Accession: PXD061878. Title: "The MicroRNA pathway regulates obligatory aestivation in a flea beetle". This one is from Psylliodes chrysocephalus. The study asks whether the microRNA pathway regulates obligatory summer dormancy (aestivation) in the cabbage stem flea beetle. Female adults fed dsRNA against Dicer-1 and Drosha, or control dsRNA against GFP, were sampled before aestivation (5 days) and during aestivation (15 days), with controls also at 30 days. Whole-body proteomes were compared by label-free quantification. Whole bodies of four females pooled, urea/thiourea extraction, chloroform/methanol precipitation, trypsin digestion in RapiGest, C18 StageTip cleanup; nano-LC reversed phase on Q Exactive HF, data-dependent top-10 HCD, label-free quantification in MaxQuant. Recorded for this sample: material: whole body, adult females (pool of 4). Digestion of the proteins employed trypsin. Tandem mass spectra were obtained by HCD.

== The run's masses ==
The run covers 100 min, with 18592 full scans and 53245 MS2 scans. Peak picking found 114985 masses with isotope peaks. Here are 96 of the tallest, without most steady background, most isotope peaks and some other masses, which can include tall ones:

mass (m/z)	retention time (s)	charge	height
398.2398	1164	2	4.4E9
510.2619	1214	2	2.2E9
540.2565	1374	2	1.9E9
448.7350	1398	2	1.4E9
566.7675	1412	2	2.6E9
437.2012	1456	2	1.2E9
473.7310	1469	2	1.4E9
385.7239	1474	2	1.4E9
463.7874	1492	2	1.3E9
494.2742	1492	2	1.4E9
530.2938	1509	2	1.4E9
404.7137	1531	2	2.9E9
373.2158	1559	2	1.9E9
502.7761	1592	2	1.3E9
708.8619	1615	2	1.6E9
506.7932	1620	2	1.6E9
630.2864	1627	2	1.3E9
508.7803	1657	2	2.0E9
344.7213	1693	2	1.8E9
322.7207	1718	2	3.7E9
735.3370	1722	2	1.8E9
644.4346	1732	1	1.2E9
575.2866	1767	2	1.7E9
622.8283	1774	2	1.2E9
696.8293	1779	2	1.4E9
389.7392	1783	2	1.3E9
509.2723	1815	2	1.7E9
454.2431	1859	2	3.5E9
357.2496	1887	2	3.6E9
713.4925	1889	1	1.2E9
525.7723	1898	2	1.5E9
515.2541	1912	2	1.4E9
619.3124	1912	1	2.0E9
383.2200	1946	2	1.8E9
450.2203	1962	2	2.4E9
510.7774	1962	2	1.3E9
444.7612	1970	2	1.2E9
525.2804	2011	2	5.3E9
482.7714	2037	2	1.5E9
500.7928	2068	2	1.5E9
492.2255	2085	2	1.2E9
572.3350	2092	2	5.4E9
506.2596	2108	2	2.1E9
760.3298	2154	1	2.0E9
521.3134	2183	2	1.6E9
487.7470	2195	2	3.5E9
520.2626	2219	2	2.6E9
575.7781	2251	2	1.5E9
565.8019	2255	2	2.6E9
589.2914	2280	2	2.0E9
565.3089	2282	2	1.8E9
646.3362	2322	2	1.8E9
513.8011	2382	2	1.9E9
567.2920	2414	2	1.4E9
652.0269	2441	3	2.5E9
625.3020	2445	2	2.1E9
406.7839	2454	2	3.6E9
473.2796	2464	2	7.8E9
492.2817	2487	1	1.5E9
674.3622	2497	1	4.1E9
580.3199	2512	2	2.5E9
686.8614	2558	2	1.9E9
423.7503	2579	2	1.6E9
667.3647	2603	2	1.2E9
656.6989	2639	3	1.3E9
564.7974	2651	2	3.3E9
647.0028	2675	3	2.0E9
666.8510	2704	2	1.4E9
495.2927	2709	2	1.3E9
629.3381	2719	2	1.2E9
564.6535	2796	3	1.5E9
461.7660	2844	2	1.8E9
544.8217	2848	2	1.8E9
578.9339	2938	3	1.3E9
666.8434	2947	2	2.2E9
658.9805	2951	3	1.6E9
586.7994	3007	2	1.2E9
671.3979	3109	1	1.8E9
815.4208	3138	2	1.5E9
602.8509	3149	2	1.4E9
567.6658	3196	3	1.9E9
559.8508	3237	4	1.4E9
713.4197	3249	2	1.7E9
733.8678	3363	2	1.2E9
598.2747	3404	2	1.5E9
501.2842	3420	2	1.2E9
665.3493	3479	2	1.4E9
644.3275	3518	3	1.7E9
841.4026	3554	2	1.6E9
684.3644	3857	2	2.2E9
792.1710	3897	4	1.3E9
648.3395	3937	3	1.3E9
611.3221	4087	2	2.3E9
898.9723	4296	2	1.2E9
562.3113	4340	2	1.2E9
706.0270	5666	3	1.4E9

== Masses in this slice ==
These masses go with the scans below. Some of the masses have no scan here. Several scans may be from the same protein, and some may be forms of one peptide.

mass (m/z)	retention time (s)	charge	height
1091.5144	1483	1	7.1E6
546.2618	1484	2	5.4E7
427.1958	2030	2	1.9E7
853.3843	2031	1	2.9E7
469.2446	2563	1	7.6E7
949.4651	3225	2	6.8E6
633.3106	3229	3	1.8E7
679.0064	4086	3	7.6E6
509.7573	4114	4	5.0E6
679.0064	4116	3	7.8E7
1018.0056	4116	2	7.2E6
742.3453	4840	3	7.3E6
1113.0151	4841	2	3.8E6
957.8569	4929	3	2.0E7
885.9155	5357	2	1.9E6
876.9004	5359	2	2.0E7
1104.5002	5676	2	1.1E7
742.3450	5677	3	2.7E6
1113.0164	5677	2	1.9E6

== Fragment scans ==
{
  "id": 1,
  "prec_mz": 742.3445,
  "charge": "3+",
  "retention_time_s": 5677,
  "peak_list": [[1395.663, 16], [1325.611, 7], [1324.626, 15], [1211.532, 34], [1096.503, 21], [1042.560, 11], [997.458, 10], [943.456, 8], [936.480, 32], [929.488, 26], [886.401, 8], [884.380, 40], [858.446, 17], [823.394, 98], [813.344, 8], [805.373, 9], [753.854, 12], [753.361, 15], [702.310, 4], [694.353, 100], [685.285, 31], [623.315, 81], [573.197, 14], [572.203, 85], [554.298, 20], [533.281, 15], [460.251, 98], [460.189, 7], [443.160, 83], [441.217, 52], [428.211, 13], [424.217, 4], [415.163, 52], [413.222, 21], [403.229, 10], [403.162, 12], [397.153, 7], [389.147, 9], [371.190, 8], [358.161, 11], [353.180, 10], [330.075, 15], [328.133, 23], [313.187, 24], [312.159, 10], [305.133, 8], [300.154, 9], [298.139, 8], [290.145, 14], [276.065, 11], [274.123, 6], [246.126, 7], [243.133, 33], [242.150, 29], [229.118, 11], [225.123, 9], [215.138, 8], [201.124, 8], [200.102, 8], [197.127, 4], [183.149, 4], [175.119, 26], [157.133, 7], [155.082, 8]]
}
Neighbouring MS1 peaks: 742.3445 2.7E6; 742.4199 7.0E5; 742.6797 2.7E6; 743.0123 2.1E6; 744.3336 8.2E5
Best match: C[Carbamidomethyl]ADLELQALDC[Carbamidomethyl]LEAYGLDR
Confidence in the match: secure
Peak labels: 694.353 y6, 823.394 y7, 460.251 y4, 623.315 y5, 884.380 b8-NH3, 1211.532 y10, 243.133 internal LE, 936.480 y8, 242.150 internal LQ, 175.119 y1, 313.187 internal LQA, 1096.503 y9, 1395.663 y12, 753.361 y13-H2O^2, 1324.626 y11, 290.145 y2, 428.211 internal QALD, 753.854 y13-NH3^2, 403.162 internal C[Carbamidomethyl]LE, 276.065 internal DC[Carbamidomethyl], 229.118 internal DL, 358.161 internal DLE, 312.159 y5^2, 997.458 b9-NH3, 353.180 internal ELQ-H2O, 403.229 y3, 225.123 internal LE-H2O, 300.154 internal ADL, 805.373 y7-H2O, 389.147 internal LDC[Carbamidomethyl], 371.190 internal ELQ, 201.124 internal DL-CO, 813.344 b7-NH3, 215.138 internal LE-CO, 200.102 internal QA, 246.126 internal C[Carbamidomethyl]L-CO, 460.189 b4, 274.123 internal C[Carbamidomethyl]L, 702.310 b6

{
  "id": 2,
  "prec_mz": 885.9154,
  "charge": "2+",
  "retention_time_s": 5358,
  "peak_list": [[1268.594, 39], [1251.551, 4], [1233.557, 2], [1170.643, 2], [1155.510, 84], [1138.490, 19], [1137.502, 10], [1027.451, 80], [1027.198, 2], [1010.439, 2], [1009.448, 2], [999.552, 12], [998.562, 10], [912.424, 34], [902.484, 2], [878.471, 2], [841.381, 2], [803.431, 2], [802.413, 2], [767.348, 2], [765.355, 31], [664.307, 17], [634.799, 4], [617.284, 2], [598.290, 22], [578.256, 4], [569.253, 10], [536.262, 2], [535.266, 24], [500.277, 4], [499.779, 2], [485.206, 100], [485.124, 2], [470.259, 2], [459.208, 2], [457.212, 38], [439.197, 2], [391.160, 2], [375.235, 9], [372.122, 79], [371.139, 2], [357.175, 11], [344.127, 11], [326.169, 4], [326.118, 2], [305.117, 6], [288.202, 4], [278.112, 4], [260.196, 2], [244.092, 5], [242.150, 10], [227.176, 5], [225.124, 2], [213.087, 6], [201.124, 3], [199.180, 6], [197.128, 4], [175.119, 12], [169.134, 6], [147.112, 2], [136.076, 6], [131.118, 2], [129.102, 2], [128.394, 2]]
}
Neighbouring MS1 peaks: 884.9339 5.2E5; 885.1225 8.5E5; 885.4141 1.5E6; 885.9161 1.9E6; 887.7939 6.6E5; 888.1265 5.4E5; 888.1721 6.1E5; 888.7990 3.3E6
Best match: C[Carbamidomethyl]DLLLQDFTEC[Carbamidomethyl]SLR selected as M+1
Confidence in the match: secure
Peak labels: 1155.510 y9, 1027.451 y8, 1268.594 y10, 912.424 y7, 765.355 y6, 535.266 y4, 1138.490 y9-NH3, 664.307 y5, 175.119 y1, 357.175 internal LQD, 1137.502 y9-H2O, 242.150 internal LQ, 569.253 y9-H2O^2, 375.235 y3, 199.180 internal LL-CO, 227.176 internal LL, 244.092 internal QD, 578.256 y9^2, 634.799 y10^2, 288.202 y2, 201.124 internal SL, 841.381 b7-NH3, 391.160 internal QDF, 1009.448 y8-H2O, 470.259 internal LLQD, 371.139 b3-H2O

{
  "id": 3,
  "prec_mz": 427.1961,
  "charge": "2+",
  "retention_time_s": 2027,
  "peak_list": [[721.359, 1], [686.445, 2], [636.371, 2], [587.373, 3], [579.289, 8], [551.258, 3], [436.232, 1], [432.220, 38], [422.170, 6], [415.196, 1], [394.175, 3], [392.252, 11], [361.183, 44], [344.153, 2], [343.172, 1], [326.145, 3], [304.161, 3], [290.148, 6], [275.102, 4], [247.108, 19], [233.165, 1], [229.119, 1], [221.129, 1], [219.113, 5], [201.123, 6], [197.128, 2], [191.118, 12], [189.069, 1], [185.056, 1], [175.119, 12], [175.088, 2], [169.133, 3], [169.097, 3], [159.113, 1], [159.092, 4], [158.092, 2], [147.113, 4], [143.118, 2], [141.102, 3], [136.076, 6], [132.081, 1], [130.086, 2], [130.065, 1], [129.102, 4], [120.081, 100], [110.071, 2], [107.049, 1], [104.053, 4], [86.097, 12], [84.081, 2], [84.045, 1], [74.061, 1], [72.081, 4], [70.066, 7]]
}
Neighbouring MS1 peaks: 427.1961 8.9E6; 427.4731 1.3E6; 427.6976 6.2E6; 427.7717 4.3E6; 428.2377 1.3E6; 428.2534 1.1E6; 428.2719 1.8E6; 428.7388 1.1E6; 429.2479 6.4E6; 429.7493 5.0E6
Best match: [Gln->pyro-Glu]-QYFAGER
Confidence in the match: secure
Peak labels: 120.081 F immonium, 361.183 y3, 432.220 y4, 247.108 a2, 175.119 y1, 191.118 internal FA-CO, 579.289 y5, 422.170 b3, 290.148 y5^2, 136.076 Y immonium, 219.113 internal FA, 275.102 b2, 304.161 y2, 394.175 a3, 158.092 y1-NH3, 344.153 y3-NH3, 84.045 a1, 415.196 y4-NH3, 343.172 y3-H2O

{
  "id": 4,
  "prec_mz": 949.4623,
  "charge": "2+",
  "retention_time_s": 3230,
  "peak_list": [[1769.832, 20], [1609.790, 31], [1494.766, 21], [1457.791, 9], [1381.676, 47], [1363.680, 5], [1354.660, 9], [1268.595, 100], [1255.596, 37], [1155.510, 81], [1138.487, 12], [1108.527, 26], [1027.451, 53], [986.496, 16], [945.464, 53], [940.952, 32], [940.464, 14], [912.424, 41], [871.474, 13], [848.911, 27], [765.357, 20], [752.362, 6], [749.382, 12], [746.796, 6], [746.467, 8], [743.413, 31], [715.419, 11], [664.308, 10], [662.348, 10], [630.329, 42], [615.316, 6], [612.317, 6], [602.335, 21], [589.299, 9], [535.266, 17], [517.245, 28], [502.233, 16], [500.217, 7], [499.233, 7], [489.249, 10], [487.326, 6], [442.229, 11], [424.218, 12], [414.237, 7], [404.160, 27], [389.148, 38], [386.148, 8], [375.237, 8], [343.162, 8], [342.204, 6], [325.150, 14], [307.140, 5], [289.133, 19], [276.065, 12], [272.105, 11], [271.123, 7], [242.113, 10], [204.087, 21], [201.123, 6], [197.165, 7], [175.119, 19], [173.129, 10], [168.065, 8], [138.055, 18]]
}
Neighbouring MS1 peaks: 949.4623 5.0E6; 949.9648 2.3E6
Best match: KC[Carbamidomethyl]DLLLQDFTEC[Carbamidomethyl]SLR
Confidence in the match: secure
Peak labels: 1268.595 y10, 1155.510 y9, 1027.451 y8, 1381.676 y11, 630.329 b5, 912.424 y7, 389.148 internal C[Carbamidomethyl]DL, 940.952 precursor-NH3^2, 743.413 b6, 1609.790 y13, 517.245 b4, 404.160 b3, 602.335 a5, 1494.766 y12, 1769.832 y14, 765.357 y6, 289.133 b2, 175.119 y1, 535.266 y4, 502.233 internal C[Carbamidomethyl]DLL, 986.496 b8, 940.464 precursor-H2O^2, 871.474 b7, 1138.487 y9-NH3, 276.065 internal C[Carbamidomethyl]D, 715.419 a6, 272.105 b2-NH3, 489.249 a4, 664.308 y5, 173.129 internal SL-CO, 386.148 b3-H2O, 375.237 y3, 500.217 b4-NH3, 499.233 b4-H2O, 271.123 b2-H2O, 612.317 b5-H2O, 201.123 internal SL, 342.204 internal DLL

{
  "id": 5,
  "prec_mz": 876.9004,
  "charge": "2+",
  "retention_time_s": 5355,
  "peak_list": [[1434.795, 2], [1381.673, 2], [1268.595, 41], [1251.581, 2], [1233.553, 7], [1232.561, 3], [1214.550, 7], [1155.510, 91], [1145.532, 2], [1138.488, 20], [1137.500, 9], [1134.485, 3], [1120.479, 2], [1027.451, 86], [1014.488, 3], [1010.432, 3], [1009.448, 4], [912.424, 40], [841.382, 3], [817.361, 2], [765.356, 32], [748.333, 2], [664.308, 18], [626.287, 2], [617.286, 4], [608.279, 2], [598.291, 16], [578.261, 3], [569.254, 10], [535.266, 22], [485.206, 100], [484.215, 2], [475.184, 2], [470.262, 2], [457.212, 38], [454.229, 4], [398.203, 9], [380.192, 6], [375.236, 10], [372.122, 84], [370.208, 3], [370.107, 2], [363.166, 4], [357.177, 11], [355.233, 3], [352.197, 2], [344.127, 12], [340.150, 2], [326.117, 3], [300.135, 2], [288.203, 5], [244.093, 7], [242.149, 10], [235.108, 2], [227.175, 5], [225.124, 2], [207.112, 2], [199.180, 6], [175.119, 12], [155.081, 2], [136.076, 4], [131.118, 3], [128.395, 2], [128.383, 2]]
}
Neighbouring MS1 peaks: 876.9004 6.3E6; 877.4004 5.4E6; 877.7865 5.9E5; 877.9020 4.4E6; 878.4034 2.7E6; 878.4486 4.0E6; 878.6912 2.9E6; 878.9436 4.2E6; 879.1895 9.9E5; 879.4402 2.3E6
Against scan 4, this peptide measures about 145.12 Da lighter. Shared peaks include that scan's y4, y5, y6, y7, y8, y9, y10 and y11. Shifted by that mass: that scan's b4 to 372.122 (b3 here), b5 to 485.206 (b4 here), b6 to 598.291 (b5 here), b8 to 841.382 (b7 here).
Best match: C[Pyro-carbamidomethyl]DLLLQDFTEC[Carbamidomethyl]SLR
Confidence in the match: favoured
Peak labels: 485.206 b4, 1155.510 y9, 1027.451 y8, 372.122 b3, 1268.595 y10, 912.424 y7, 457.212 a4, 765.356 y6, 535.266 y4, 1138.488 y9-NH3, 664.308 y5, 598.291 b5, 344.127 a3, 175.119 y1, 357.177 internal LQD, 569.254 y9-H2O^2, 375.236 y3, 242.149 internal LQ, 1137.500 y9-H2O, 244.093 internal QD, 199.180 internal LL-CO, 288.203 y2, 227.175 internal LL, 1009.448 y8-H2O, 841.382 b7, 1010.432 y8-NH3, 355.233 internal LLQ, 578.261 y9^2, 470.262 internal LLQD, 1381.673 y11, 626.287 y10-NH3^2, 748.333 y6-NH3

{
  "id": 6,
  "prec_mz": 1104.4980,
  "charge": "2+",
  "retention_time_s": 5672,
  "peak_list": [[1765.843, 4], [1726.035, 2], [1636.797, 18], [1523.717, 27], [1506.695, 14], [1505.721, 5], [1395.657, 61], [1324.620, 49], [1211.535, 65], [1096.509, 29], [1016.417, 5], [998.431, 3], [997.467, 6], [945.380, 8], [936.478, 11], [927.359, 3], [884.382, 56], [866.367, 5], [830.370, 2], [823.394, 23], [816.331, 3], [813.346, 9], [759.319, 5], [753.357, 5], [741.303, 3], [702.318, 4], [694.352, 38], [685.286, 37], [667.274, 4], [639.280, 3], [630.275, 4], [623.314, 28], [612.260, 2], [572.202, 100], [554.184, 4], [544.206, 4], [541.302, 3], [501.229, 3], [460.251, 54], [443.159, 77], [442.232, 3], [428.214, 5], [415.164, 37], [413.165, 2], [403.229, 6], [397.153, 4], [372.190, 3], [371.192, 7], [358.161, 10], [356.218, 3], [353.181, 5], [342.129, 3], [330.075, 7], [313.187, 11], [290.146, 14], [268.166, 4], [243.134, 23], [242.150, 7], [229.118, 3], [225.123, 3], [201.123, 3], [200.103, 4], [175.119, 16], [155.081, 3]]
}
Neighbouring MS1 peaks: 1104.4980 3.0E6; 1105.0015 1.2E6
Relative to scan 1, the neutral mass is about 17.03 Da lighter. The peaks in common include that scan's y5, y6, y7, y8, y9, y10, y11 and y12. Shifted by that mass: that scan's b4 to 443.159, b6 to 685.286.
Best match: C[Pyro-carbamidomethyl]ADLELQALDC[Carbamidomethyl]LEAYGLDR
Confidence in the match: favoured
Peak labels: 572.202 b5, 443.159 b4, 1211.535 y10, 1395.657 y12, 884.382 b8, 460.251 y4, 1324.620 y11, 694.352 y6, 415.164 a4, 685.286 b6, 1096.509 y9, 623.314 y5, 1523.717 y13, 823.394 y7, 243.134 internal LE, 1636.797 y14, 175.119 y1, 290.146 y2, 1506.695 y13-NH3, 936.478 y8, 313.187 internal LQA, 358.161 internal DLE, 813.346 b7, 242.150 internal LQ, 330.075 b3, 371.192 internal ELQ, 997.467 b9, 403.229 y3, 353.181 internal ELQ-H2O, 753.357 y13-H2O^2, 428.214 internal QALD, 866.367 b8-H2O, 667.274 b6-H2O, 544.206 a5, 200.103 internal QA, 1765.843 y15, 229.118 internal DL, 225.123 internal LE-H2O, 442.232 internal ELQA, 201.123 internal DL-CO, 356.218 internal LEL

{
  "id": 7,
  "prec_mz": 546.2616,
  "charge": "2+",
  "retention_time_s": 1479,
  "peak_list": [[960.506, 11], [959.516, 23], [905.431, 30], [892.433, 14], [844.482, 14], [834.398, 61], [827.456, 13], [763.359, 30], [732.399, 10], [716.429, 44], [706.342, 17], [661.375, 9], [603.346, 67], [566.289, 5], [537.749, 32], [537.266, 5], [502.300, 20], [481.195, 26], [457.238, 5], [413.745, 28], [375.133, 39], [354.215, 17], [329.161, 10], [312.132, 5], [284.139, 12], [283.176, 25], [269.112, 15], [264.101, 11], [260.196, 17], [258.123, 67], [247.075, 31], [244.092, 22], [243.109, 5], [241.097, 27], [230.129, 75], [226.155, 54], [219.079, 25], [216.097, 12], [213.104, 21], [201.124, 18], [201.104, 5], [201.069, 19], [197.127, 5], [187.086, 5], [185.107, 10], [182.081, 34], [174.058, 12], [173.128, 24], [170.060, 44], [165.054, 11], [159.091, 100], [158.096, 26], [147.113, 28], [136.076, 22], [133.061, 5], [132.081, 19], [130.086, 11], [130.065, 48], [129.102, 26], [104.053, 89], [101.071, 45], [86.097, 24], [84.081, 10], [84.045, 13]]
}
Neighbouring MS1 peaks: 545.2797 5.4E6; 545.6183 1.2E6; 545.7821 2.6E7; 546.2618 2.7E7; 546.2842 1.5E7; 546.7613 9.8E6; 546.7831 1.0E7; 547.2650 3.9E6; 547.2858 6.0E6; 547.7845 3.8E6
Best match: WAAGPKPDSY
Confidence in the match: secure
Peak labels: 159.091 W immonium, 230.129 a2, 258.123 b2, 834.398 y8, 182.081 y1, 537.749 precursor-NH3^2, 905.431 y9, 763.359 y7, 481.195 y4, 283.176 internal GPK, 136.076 Y immonium, 706.342 y6, 354.215 internal AGPK, 269.112 y2, 892.433 b9-H2O, 329.161 b3, 84.081 K-NH3 immonium, 537.266 precursor-H2O^2
Looks chimeric with: MDQLTNQLK, 2+, precursor 545.78. Ions: 147.113 y1, 247.075 b2, 260.196 y2, 375.133 b3, 502.300 y4, 603.346 y5, 716.429 y6, 959.516 y8

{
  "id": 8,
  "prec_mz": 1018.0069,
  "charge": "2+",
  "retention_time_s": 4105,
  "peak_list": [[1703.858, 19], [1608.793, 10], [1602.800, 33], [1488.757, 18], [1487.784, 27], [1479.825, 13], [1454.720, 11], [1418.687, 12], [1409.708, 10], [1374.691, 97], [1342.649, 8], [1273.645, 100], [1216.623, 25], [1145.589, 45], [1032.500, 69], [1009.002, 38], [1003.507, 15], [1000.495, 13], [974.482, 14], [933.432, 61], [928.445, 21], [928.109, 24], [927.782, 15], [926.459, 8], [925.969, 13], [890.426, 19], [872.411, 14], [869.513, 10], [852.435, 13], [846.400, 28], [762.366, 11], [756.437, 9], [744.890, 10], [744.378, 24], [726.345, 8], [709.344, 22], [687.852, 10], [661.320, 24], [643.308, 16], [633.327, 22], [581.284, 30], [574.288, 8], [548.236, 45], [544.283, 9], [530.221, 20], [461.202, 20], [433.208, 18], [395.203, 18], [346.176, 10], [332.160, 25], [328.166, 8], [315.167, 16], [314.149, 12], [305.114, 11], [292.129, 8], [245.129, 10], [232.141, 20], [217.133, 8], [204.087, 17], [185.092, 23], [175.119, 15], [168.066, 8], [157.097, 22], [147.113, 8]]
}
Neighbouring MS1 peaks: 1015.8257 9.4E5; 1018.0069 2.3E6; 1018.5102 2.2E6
Best match: SPFTDLTGAIVSHQWYGR
Confidence in the match: secure
Peak labels: 1273.645 y11, 1374.691 y12, 1032.500 y8, 933.432 y7, 1145.589 y9, 548.236 b5, 1009.002 precursor-H2O^2, 1602.800 y14, 581.284 y4, 846.400 y6, 1487.784 y13, 1216.623 y10, 332.160 b3, 661.320 b6, 185.092 b2, 633.327 a6, 709.344 y5, 157.097 a2, 530.221 b5-H2O, 232.141 y2, 461.202 internal PFTD, 1703.858 y15, 890.426 b9, 395.203 y3, 433.208 b4, 643.308 b6-H2O, 175.119 y1, 1003.507 b10, 872.411 b9-H2O, 974.482 y17^2, 852.435 y15^2, 925.969 y16^2, 314.149 b3-H2O, 1454.720 b14, 762.366 b7, 245.129 internal PF, 687.852 y12^2, 346.176 internal PFT, 574.288 internal PFTDL, 328.166 internal PFT-H2O, 217.133 internal PF-CO

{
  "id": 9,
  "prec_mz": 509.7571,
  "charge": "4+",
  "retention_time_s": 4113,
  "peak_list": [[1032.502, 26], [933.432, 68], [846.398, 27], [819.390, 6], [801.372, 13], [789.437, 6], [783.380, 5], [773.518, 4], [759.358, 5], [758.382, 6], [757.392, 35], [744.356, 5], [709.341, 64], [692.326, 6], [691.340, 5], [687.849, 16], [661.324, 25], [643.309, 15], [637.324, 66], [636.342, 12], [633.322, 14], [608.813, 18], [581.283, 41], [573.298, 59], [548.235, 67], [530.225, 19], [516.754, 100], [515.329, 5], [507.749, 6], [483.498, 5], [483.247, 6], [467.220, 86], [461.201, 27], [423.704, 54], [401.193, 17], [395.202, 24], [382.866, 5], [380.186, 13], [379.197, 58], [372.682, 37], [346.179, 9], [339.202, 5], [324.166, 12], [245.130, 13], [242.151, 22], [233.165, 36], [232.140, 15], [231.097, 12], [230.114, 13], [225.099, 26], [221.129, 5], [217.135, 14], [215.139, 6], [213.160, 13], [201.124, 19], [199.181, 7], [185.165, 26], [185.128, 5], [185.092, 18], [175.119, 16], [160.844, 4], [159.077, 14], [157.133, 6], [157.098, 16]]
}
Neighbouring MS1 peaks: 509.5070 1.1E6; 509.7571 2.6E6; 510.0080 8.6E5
Best match: SPFTDLTGAIVSHQWYGR selected as M+1
Confidence in the match: secure
Peak labels: 516.754 y8^2, 467.220 y7^2, 933.432 y7, 548.235 b5, 637.324 y11^2, 709.341 y5, 573.298 y9^2, 423.704 y6^2, 581.283 y4, 846.398 y6, 461.201 internal PFTD, 225.099 internal SH, 1032.502 y8, 185.165 internal IV-CO, 661.324 b6, 395.202 y3, 242.151 internal GAI, 530.225 b5-H2O, 608.813 y10^2, 185.092 b2, 687.849 y12^2, 157.098 a2, 175.119 y1, 643.309 b6-H2O, 232.140 y2, 217.135 internal PF-CO, 633.322 a6, 159.077 internal TG, 801.372 b8-H2O, 213.160 internal IV, 230.114 internal TGA, 245.130 internal PF, 324.166 internal VSH, 819.390 b8, 507.749 y8-H2O^2, 215.139 internal LT, 157.133 internal AI-CO, 744.356 b7-H2O, 185.128 internal AI

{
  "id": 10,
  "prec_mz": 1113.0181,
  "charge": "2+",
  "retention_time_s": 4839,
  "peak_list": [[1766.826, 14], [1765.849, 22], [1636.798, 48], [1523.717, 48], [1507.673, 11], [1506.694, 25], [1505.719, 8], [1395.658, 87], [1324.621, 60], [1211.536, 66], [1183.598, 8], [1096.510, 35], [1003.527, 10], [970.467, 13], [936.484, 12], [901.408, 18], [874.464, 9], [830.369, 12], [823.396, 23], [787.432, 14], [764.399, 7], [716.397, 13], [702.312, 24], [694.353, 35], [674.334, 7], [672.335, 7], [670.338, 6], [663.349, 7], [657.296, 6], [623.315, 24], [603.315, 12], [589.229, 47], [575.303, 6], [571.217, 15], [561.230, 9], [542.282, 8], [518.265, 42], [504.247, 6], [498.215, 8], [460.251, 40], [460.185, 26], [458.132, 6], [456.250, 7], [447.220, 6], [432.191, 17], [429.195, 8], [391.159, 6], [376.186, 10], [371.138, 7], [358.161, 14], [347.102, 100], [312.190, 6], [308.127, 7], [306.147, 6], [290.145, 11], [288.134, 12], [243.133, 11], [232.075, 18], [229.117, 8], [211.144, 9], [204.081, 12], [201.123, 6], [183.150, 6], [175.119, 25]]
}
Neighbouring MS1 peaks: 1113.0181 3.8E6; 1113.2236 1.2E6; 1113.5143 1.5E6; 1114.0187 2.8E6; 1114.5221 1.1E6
The same neutral mass as scan 1, at another charge, but 14 min earlier. The peaks in common include scan 1's y5, y6, y7, y8, y9, y10, y11 and y12.
Best match: C[Carbamidomethyl]ADLELQALDC[Carbamidomethyl]LEAYGLDR
Confidence in the match: secure
Peak labels: 347.102 b3, 1395.658 y12, 1211.536 y10, 1324.621 y11, 1636.798 y14, 1523.717 y13, 589.229 b5, 460.251 y4, 694.353 y6, 1096.510 y9, 460.185 b4, 1506.694 y13-NH3, 175.119 y1, 623.315 y5, 702.312 b6, 823.396 y7, 1765.849 y15, 901.408 b8, 232.075 b2, 432.191 a4, 571.217 b5-H2O, 358.161 internal DLE, 204.081 a2, 830.369 b7, 936.484 y8, 243.133 internal LE, 290.145 y2, 561.230 a5, 429.195 internal ADLE, 229.117 internal DL, 201.123 internal DL-CO

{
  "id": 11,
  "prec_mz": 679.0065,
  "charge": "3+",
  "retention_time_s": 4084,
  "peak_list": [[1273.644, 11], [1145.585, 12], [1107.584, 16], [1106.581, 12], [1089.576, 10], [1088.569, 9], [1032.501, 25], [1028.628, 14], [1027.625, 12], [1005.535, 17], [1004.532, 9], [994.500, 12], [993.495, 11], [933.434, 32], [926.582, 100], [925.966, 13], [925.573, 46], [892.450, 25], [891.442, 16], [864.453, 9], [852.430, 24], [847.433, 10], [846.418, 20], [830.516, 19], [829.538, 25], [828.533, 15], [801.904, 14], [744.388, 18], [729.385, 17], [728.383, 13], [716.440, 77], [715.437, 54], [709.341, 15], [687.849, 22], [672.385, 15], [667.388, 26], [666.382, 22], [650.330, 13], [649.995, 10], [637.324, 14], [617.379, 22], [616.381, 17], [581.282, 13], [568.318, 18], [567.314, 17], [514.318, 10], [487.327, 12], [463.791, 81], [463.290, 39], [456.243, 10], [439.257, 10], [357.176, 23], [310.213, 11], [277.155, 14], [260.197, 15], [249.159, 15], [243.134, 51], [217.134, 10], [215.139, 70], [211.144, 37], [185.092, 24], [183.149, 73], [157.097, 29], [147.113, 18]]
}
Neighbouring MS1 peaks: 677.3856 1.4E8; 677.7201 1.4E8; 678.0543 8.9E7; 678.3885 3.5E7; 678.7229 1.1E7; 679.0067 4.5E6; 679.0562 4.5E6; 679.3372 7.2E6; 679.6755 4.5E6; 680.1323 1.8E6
The same neutral mass as scan 8, in a different charge state and at about the same time. Shared peaks include scan 8's y5, y7, y8, y9, y11, y12^2, y15^2 and y16^2.
Best match: SPFTDLTGAIVSHQWYGR
Confidence in the match: secure
Peak labels: 933.434 y7, 157.097 a2, 1032.501 y8, 852.430 y15^2, 185.092 b2, 687.849 y12^2, 744.388 y13^2, 709.341 y5, 801.904 y14^2, 637.324 y11^2, 581.282 y4, 650.330 y17^3 13C, 925.966 y16^2, 1145.585 y9, 1273.644 y11, 649.995 y17^3

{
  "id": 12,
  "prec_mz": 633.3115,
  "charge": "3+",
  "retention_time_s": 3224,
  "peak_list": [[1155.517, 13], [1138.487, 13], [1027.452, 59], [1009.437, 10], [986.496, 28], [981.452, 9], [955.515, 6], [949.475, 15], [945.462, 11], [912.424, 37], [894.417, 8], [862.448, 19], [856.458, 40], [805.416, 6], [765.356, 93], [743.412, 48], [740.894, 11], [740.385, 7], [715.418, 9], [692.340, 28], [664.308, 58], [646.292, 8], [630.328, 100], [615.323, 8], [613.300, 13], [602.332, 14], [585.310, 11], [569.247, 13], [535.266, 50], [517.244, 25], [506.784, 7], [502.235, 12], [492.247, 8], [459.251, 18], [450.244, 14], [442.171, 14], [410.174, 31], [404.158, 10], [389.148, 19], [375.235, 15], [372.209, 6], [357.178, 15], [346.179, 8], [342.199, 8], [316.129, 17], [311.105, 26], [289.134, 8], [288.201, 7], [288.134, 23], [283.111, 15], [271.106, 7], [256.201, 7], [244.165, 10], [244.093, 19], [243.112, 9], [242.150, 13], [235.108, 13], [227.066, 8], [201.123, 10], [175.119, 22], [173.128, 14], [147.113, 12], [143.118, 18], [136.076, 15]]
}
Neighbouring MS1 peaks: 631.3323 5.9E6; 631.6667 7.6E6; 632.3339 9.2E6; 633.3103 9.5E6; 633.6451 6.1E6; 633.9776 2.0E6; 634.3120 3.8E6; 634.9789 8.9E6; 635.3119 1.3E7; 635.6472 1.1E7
Same neutral mass as scan 4, at another charge and at about the same time. Shared peaks include scan 4's y1, y3, y4, y5, y6, y7, y8 and y9.
Best match: KC[Carbamidomethyl]DLLLQDFTEC[Carbamidomethyl]SLR
Confidence in the match: secure
Peak labels: 630.328 b5, 765.356 y6, 1027.452 y8, 664.308 y5, 535.266 y4, 743.412 b6, 912.424 y7, 986.496 b8, 517.244 b4, 175.119 y1, 244.093 internal QD, 389.148 internal C[Carbamidomethyl]DL, 357.178 internal LQD, 375.235 y3, 602.332 a5, 173.128 internal SL-CO, 613.300 b5-NH3, 242.150 internal LQ, 1155.517 y9, 569.247 y9-H2O^2, 1138.487 y9-NH3, 502.235 internal C[Carbamidomethyl]DLL, 1009.437 y8-H2O, 404.158 b3, 201.123 internal SL, 715.418 a6, 894.417 y7-H2O, 646.292 y5-H2O, 289.134 b2, 342.199 internal DLL, 288.201 y2, 372.209 b6^2

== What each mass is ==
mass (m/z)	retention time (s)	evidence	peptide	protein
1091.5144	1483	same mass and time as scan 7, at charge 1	WAAGPKPDSY	NADH dehydrogenase [ubiquinone] iron-sulfur protein 5 (A0A9P0D0C8)
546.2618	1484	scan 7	WAAGPKPDSY	NADH dehydrogenase [ubiquinone] iron-sulfur protein 5 (A0A9P0D0C8)
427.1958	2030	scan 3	[Gln->pyro-Glu]-QYFAGER	NADH dehydrogenase [ubiquinone] iron-sulfur protein 5 (A0A9P0D0C8)
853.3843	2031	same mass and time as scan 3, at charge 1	[Gln->pyro-Glu]-QYFAGER	NADH dehydrogenase [ubiquinone] iron-sulfur protein 5 (A0A9P0D0C8)
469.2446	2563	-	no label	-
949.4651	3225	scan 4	KC[Carbamidomethyl]DLLLQDFTEC[Carbamidomethyl]SLR	NADH dehydrogenase [ubiquinone] iron-sulfur protein 5 (A0A9P0D0C8)
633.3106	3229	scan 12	KC[Carbamidomethyl]DLLLQDFTEC[Carbamidomethyl]SLR	NADH dehydrogenase [ubiquinone] iron-sulfur protein 5 (A0A9P0D0C8)
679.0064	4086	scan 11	SPFTDLTGAIVSHQWYGR	NADH dehydrogenase [ubiquinone] iron-sulfur protein 5 (A0A9P0D0C8)
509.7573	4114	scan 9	SPFTDLTGAIVSHQWYGR selected as M+1	NADH dehydrogenase [ubiquinone] iron-sulfur protein 5 (A0A9P0D0C8)
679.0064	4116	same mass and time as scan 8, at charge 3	SPFTDLTGAIVSHQWYGR	NADH dehydrogenase [ubiquinone] iron-sulfur protein 5 (A0A9P0D0C8)
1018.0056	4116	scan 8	SPFTDLTGAIVSHQWYGR	NADH dehydrogenase [ubiquinone] iron-sulfur protein 5 (A0A9P0D0C8)
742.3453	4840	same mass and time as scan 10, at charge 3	C[Carbamidomethyl]ADLELQALDC[Carbamidomethyl]LEAYGLDR	NADH dehydrogenase [ubiquinone] iron-sulfur protein 5 (A0A9P0D0C8)
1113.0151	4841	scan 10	C[Carbamidomethyl]ADLELQALDC[Carbamidomethyl]LEAYGLDR	NADH dehydrogenase [ubiquinone] iron-sulfur protein 5 (A0A9P0D0C8)
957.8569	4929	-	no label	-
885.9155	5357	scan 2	C[Carbamidomethyl]DLLLQDFTEC[Carbamidomethyl]SLR selected as M+1	NADH dehydrogenase [ubiquinone] iron-sulfur protein 5 (A0A9P0D0C8)
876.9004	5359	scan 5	C[Pyro-carbamidomethyl]DLLLQDFTEC[Carbamidomethyl]SLR (uncertain)	NADH dehydrogenase [ubiquinone] iron-sulfur protein 5 (A0A9P0D0C8), if the peptide is right
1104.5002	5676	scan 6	C[Pyro-carbamidomethyl]ADLELQALDC[Carbamidomethyl]LEAYGLDR (uncertain)	NADH dehydrogenase [ubiquinone] iron-sulfur protein 5 (A0A9P0D0C8), if the peptide is right
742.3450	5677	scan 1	C[Carbamidomethyl]ADLELQALDC[Carbamidomethyl]LEAYGLDR	NADH dehydrogenase [ubiquinone] iron-sulfur protein 5 (A0A9P0D0C8)
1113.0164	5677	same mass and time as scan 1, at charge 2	C[Carbamidomethyl]ADLELQALDC[Carbamidomethyl]LEAYGLDR	NADH dehydrogenase [ubiquinone] iron-sulfur protein 5 (A0A9P0D0C8)

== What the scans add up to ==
- Scans 1, 2, 3, 4, 7, 8, 9, 10, 11 and 12: 6 peptides of NADH dehydrogenase [ubiquinone] iron-sulfur protein 5 (PSYICH_LOCUS10408, A0A9P0D0C8). These scans cover residues 9-45, 49-63, 80-86 and 92-101 of its 101 residues. Scans 5 and 6 may belong here too.